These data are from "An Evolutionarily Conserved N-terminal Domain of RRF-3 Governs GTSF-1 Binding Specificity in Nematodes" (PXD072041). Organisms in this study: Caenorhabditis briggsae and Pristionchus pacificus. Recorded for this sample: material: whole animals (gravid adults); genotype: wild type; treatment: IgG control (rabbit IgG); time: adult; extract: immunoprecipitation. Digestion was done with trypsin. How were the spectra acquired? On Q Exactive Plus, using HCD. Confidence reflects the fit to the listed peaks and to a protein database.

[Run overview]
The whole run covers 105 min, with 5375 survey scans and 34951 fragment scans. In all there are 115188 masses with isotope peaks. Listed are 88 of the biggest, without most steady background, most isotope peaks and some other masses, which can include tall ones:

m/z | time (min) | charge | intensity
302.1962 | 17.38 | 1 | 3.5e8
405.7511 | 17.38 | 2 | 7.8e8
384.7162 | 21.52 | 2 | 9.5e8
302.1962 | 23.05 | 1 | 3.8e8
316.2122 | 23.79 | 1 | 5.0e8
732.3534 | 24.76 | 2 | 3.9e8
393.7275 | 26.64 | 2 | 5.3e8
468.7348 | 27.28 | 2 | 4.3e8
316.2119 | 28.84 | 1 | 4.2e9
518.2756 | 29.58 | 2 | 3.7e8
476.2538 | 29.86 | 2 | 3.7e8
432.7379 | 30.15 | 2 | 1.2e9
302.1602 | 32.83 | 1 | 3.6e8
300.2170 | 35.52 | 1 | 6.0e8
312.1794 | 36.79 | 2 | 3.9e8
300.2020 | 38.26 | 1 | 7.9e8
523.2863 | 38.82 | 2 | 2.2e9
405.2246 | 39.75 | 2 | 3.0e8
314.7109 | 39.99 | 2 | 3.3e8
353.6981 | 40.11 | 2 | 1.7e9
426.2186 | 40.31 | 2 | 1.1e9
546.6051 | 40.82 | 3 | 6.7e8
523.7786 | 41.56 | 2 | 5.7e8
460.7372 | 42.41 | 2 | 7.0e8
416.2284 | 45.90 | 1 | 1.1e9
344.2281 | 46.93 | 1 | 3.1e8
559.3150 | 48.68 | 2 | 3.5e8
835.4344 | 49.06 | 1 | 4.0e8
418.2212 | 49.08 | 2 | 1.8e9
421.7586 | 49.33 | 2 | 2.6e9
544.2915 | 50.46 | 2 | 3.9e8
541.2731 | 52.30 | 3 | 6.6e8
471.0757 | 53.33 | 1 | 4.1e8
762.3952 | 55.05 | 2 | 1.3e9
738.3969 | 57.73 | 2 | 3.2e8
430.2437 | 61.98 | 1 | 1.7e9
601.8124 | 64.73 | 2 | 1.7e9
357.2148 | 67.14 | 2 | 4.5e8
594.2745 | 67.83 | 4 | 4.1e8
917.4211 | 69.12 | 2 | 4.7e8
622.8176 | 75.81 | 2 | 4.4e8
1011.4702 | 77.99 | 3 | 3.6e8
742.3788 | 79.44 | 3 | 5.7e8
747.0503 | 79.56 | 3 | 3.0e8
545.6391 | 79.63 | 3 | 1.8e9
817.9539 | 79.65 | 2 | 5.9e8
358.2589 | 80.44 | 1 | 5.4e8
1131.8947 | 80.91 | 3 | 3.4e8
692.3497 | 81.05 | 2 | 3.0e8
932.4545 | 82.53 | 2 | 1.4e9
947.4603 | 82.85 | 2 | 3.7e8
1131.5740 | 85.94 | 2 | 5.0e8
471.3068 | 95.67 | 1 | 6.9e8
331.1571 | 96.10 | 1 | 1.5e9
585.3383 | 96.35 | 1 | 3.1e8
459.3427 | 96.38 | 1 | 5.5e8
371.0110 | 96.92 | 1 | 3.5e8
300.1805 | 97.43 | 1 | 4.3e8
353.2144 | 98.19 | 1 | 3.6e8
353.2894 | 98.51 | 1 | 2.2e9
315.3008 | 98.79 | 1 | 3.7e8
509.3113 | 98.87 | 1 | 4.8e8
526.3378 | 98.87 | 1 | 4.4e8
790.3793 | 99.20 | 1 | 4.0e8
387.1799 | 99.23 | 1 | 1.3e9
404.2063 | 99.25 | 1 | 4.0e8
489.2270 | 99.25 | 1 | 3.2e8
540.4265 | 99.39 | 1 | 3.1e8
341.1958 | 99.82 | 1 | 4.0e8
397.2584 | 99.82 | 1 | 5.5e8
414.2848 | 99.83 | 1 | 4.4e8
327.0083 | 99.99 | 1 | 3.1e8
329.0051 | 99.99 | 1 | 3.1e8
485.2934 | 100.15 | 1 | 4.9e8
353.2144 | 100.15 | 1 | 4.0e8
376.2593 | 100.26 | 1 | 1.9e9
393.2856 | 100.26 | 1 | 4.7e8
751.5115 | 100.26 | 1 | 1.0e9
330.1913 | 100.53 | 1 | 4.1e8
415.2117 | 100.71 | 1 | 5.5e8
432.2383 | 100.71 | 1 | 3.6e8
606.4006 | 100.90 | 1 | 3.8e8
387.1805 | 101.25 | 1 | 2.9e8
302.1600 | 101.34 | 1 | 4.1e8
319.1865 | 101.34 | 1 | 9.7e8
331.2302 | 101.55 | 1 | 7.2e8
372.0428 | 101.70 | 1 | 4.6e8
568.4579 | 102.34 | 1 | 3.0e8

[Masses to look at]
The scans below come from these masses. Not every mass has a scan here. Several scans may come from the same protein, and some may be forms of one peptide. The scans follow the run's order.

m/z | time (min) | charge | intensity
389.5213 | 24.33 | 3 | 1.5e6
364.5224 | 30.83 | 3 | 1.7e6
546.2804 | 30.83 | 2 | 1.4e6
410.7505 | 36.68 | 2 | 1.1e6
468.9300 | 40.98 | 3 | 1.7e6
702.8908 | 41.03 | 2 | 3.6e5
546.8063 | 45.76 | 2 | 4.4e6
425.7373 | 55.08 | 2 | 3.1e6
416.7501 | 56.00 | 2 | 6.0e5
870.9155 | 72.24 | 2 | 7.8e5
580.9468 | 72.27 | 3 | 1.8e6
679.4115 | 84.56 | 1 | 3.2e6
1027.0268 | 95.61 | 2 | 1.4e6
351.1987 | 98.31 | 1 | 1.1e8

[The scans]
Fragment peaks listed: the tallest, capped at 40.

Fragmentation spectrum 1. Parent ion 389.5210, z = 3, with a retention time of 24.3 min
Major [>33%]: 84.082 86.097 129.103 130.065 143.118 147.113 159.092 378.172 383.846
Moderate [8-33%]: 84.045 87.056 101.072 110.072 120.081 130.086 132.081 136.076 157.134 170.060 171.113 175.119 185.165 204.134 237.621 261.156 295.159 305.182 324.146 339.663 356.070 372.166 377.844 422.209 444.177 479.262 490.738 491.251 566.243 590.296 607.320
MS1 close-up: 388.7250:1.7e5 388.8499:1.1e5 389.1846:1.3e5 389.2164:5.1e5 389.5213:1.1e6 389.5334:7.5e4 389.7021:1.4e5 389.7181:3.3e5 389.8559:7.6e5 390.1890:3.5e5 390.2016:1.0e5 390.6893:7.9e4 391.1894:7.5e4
Assignment: WHHTNWTGK
Confidence: 0.99
Identified fragments: 84.082 Imm-K-NH3 | 87.056 Imm-N | 110.072 Imm-H | 129.103 y1-H2O | 130.086 y1-NH3 | 147.113 y1 | 159.092 Imm-W | 204.134 y2 | 237.621 y4-NH3^2 | 305.182 y3 | 324.146 b2 | 383.846 p-NH3^3 | 422.209 y7^2 | 490.738 y8^2

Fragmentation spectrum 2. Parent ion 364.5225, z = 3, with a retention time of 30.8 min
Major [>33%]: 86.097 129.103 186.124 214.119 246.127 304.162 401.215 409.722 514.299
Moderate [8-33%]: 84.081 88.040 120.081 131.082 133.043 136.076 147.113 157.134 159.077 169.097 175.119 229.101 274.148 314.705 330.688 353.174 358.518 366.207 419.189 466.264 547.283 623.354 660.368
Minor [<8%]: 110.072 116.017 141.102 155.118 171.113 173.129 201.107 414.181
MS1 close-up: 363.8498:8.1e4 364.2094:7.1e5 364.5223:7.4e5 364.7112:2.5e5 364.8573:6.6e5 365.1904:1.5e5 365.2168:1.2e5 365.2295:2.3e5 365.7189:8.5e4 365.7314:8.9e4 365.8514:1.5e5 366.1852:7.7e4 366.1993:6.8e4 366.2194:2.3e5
Assignment: C[Carbamidomethyl]LSALKDER
Confidence: 0.99
Identified fragments: 84.081 Imm-K-NH3 | 86.097 Imm-L/I | 88.040 Imm-D | 131.082 internal-SA-CO | 133.043 a1 | 159.077 internal-SA | 175.119 y1 | 246.127 a2 | 274.148 y4^2 | 304.162 y2 | 330.688 y5^2 | 358.518 p-H2O^3 | 366.207 y6^2 | 409.722 y7^2 | 414.181 b4-H2O | 419.189 y3 | 466.264 y8^2 | 547.283 y4 | 660.368 y5

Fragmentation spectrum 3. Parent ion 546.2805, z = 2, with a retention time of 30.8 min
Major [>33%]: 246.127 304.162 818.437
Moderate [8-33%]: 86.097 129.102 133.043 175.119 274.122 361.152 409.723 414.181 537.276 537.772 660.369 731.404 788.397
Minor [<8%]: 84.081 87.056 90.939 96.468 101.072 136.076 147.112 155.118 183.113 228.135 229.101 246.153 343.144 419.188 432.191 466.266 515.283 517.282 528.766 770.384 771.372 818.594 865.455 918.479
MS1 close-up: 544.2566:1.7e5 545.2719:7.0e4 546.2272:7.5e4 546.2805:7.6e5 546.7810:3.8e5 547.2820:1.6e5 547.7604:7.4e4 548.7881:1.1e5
The same neutral mass as scan 2, in a different charge state and at about the same time. Shared peaks include scan 2's y1, y2, y3, y5, y7^2 and y8^2.
Assignment: C[Carbamidomethyl]LSALKDER
Confidence: 0.99
Identified fragments: 84.081 Imm-K-NH3 | 86.097 Imm-L/I | 133.043 a1 | 175.119 y1 | 246.127 a2 | 274.122 b2 | 304.162 y2 | 343.144 b3-H2O | 361.152 b3 | 409.723 y7^2 | 414.181 b4-H2O | 419.188 y3 | 432.191 b4 | 466.266 y8^2 | 537.276 p-H2O^2 | 660.369 y5 | 731.404 y6 | 770.384 b7-H2O | 771.372 b7-NH3 | 788.397 b7 | 818.437 y7

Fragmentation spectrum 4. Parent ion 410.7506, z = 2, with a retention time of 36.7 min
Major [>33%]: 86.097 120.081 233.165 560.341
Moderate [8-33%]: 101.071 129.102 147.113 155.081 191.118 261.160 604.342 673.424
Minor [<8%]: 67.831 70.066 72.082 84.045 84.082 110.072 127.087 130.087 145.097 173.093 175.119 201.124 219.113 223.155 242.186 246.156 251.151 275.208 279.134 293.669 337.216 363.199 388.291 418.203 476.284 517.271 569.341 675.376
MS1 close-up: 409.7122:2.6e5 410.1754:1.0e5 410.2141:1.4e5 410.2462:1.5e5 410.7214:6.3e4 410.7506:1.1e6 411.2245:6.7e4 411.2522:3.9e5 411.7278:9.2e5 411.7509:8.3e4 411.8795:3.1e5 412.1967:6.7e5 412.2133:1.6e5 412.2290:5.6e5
Assignment: FLGDIKK
Confidence: 0.95
Identified fragments: 84.082 Imm-K-NH3 | 86.097 Imm-L/I | 120.081 Imm-F | 129.102 y1-H2O | 130.087 y1-NH3 | 147.113 y1 | 233.165 a2 | 242.186 internal-IK | 261.160 b2 | 275.208 y2 | 337.216 y6^2 | 388.291 y3 | 560.341 y5 | 673.424 y6
Probably mixed in: FAQLSTR (2+), giving 175.119 y1 | 219.113 b2 | 363.199 y3 | 476.284 y4 | 604.342 y5 | 675.376 y6

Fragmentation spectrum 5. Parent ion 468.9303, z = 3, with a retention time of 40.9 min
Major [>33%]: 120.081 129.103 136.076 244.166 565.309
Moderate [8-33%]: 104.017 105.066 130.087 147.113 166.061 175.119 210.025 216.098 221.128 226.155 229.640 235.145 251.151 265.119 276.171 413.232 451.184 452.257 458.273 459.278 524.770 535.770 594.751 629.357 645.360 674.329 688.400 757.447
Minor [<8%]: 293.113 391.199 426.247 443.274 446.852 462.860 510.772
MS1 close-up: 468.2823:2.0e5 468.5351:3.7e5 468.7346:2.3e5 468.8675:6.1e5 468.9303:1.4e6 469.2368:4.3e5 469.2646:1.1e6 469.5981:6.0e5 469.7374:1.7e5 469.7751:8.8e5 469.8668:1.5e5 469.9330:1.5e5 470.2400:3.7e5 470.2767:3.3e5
Assignment: FKDEKGETLLPK
Confidence: 0.99
Identified fragments: 120.081 Imm-F | 129.103 y1-H2O | 130.087 y1-NH3 | 147.113 y1 | 226.155 y2-H2O | 244.166 y2 | 276.171 b2 | 391.199 b3 | 443.274 y8^2 | 524.770 b9^2 | 565.309 y10^2 | 629.357 y11^2 | 757.447 y7

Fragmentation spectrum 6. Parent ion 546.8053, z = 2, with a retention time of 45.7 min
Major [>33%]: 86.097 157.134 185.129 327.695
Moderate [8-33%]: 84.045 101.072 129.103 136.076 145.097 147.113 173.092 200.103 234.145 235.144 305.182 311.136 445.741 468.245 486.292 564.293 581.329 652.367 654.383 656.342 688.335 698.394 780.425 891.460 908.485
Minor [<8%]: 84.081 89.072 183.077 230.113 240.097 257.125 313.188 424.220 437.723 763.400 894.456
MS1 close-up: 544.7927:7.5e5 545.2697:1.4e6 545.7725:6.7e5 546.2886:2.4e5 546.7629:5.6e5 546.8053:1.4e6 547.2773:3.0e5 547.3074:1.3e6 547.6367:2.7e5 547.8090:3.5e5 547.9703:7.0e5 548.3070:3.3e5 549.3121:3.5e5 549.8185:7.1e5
Assignment: AIQQALYASK
Confidence: 0.99
Identified fragments: 84.045 Imm-Q-NH3 | 84.081 Imm-K-NH3 | 86.097 Imm-L/I | 101.072 Imm-Q | 129.103 y1-H2O | 136.076 Imm-Y | 147.113 y1 | 157.134 a2 | 185.129 b2 | 200.103 internal-QA | 234.145 y2 | 257.125 internal-QQ | 305.182 y3 | 313.188 b3 | 424.220 b4-NH3 | 445.741 y8-H2O^2 | 468.245 y4 | 581.329 y5 | 652.367 y6 | 763.400 y7-NH3 | 780.425 y7 | 891.460 y8-NH3 | 908.485 y8

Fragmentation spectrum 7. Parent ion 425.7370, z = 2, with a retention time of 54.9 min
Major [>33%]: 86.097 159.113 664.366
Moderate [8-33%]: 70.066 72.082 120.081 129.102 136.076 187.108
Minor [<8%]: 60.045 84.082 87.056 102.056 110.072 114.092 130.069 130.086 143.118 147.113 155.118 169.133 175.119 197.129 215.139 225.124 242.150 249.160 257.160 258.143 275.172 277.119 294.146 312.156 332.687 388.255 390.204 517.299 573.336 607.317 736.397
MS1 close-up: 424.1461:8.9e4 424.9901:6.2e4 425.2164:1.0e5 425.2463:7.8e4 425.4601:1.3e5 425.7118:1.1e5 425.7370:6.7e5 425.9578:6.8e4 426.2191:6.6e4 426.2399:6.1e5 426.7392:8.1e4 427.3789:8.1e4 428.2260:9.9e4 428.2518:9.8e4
Assignment: not identified

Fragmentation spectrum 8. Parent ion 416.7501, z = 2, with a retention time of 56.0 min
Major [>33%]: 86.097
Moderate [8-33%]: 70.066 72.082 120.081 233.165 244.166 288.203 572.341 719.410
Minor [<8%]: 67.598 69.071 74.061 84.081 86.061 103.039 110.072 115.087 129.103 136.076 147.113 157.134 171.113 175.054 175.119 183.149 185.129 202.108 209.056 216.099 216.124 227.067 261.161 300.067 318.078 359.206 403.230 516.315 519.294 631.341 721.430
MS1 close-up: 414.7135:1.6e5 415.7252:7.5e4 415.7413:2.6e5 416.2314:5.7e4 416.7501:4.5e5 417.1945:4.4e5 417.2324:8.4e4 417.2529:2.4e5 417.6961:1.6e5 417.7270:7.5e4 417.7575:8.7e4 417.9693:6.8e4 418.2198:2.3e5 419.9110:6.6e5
Assignment: LFTNLPK
Confidence: 0.25
Other possibilities: IFTNLPK (0.25)
I/L variants: identical fragment masses.
Identified fragments (top candidate): 70.066 Imm-P | 74.061 Imm-T | 84.081 Imm-K-NH3 | 86.097 Imm-L/I | 120.081 Imm-F | 129.103 y1-H2O | 147.113 y1 | 216.099 internal-TN | 233.165 a2 | 244.166 y2 | 261.161 b2 | 572.341 y5 | 719.410 y6

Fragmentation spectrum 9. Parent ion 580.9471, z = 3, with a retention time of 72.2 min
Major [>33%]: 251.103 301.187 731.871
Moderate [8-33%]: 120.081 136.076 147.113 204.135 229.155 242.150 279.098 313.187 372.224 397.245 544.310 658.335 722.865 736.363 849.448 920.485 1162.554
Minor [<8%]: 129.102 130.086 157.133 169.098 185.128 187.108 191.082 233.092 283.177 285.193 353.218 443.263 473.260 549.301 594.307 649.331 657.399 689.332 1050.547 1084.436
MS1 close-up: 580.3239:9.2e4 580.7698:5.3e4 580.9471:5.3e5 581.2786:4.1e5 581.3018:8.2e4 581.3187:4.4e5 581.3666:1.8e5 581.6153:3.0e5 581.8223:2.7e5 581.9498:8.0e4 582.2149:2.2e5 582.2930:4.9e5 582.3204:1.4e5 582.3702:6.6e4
Assignment: DYFGAHTYELTAAPGK
Confidence: 0.99
Identified fragments: 120.081 Imm-F | 129.102 y1-H2O | 130.086 y1-NH3 | 136.076 Imm-Y | 147.113 y1 | 169.098 internal-AP | 187.108 y2-NH3 | 204.135 y2 | 251.103 a2 | 279.098 b2 | 283.177 y3-H2O | 301.187 y3 | 372.224 y4 | 443.263 y5 | 544.310 y6 | 594.307 y11^2 | 649.331 y13-H2O^2 | 657.399 y7 | 658.335 y13^2 | 722.865 y14-H2O^2 | 731.871 y14^2 | 1050.547 y10 | 1084.436 b9

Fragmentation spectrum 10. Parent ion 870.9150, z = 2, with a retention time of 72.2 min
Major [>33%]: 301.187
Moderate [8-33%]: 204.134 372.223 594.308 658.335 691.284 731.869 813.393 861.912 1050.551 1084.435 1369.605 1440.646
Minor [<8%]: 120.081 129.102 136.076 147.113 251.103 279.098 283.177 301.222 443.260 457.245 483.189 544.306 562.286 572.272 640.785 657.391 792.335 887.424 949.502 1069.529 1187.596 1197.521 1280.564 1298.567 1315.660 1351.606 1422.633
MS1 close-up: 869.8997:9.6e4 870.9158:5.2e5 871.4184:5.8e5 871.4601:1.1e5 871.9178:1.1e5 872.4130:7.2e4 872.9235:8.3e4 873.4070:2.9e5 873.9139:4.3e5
The same neutral mass as scan 9, in a different charge state and at about the same time. Recurring here: that scan's y4, y5, y6, y7, y10, y11^2, y13^2 and y14^2.
Assignment: DYFGAHTYELTAAPGK
Confidence: 0.99
Identified fragments: 120.081 Imm-F | 129.102 y1-H2O | 136.076 Imm-Y | 147.113 y1 | 204.134 y2 | 251.103 a2 | 279.098 b2 | 283.177 y3-H2O | 301.187 y3 | 372.223 y4 | 443.260 y5 | 483.189 b4 | 544.306 y6 | 594.308 y11^2 | 640.785 b11-H2O^2 | 657.391 y7 | 658.335 y13^2 | 691.284 b6 | 731.869 y14^2 | 792.335 b7 | 813.393 y15^2 | 861.912 p-H2O^2 | 949.502 y9 | 1050.551 y10 | 1084.435 b9 | 1187.596 y11 | 1197.521 b10 | 1280.564 b11-H2O | 1298.567 b11 | 1315.660 y13 | 1351.606 b12-H2O | 1369.605 b12 | 1422.633 b13-H2O | 1440.646 b13

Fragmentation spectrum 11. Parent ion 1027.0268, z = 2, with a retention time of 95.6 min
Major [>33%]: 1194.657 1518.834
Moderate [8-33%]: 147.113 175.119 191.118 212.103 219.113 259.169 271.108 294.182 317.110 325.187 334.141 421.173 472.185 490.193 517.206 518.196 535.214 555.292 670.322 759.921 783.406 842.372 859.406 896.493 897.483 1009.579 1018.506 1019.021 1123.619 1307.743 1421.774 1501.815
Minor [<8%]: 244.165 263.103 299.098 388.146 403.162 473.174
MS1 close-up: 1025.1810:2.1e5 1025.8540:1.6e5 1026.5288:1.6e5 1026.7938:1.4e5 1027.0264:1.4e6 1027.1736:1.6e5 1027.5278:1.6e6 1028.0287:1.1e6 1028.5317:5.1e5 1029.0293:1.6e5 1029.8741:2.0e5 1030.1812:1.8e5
Assignment: AFDSNPNLANLLLDNFFK
Confidence: 0.99
Identified fragments: 147.113 y1 | 191.118 a2 | 212.103 internal-NP | 219.113 b2 | 263.103 internal-FD | 294.182 y2 | 299.098 internal-DSN-H2O | 317.110 internal-DSN | 325.187 internal-PNL | 334.141 b3 | 403.162 b4-H2O | 421.173 b4 | 517.206 b5-H2O | 535.214 b5 | 555.292 y4 | 670.322 y5 | 759.921 y13^2 | 783.406 y6 | 842.372 b8-NH3 | 896.493 y7 | 1009.579 y8 | 1018.506 p-NH3^2 | 1123.619 y9 | 1194.657 y10 | 1307.743 y11 | 1421.774 y12 | 1501.815 y13-NH3 | 1518.834 y13

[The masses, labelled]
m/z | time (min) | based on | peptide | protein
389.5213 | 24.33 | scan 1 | WHHTNWTGK | 6-phosphogluconate dehydrogenase, decarboxylating (A0A2A6BDU8)
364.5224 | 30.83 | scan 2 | C[Carbamidomethyl]LSALKDER | 6-phosphogluconate dehydrogenase, decarboxylating (A0A2A6BDU8)
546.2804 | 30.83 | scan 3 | C[Carbamidomethyl]LSALKDER | 6-phosphogluconate dehydrogenase, decarboxylating (A0A2A6BDU8)
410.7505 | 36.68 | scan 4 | FLGDIKK | 6-phosphogluconate dehydrogenase, decarboxylating (A0A2A6BDU8)
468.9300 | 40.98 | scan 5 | FKDEKGETLLPK | 6-phosphogluconate dehydrogenase, decarboxylating (A0A2A6BDU8)
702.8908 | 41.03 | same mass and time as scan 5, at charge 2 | FKDEKGETLLPK | 6-phosphogluconate dehydrogenase, decarboxylating (A0A2A6BDU8)
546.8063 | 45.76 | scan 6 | AIQQALYASK | 6-phosphogluconate dehydrogenase, decarboxylating (A0A2A6BDU8)
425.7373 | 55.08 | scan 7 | no label | -
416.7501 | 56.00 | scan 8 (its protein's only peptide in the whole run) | LFTNLPK (only a guess) | Cogc-1 (A0A2A6C4X7), if the peptide is right (rests on one peptide)
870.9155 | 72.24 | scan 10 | DYFGAHTYELTAAPGK | 6-phosphogluconate dehydrogenase, decarboxylating (A0A2A6BDU8)
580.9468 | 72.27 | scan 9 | DYFGAHTYELTAAPGK | 6-phosphogluconate dehydrogenase, decarboxylating (A0A2A6BDU8)
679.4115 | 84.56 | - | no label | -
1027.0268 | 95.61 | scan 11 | AFDSNPNLANLLLDNFFK | 6-phosphogluconate dehydrogenase, decarboxylating (A0A2A6BDU8)
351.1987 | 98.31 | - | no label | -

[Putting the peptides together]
- Scans 1, 2, 3, 4, 5, 6, 9, 10 and 11: 7 peptides of 6-phosphogluconate dehydrogenase, decarboxylating (WBGene00093710, A0A2A6BDU8, Pristionchus pacificus). These scans cover residues 1187-1198, 1234-1242, 1269-1278, 1319-1343 and 1395-1419 of its 1430 residues.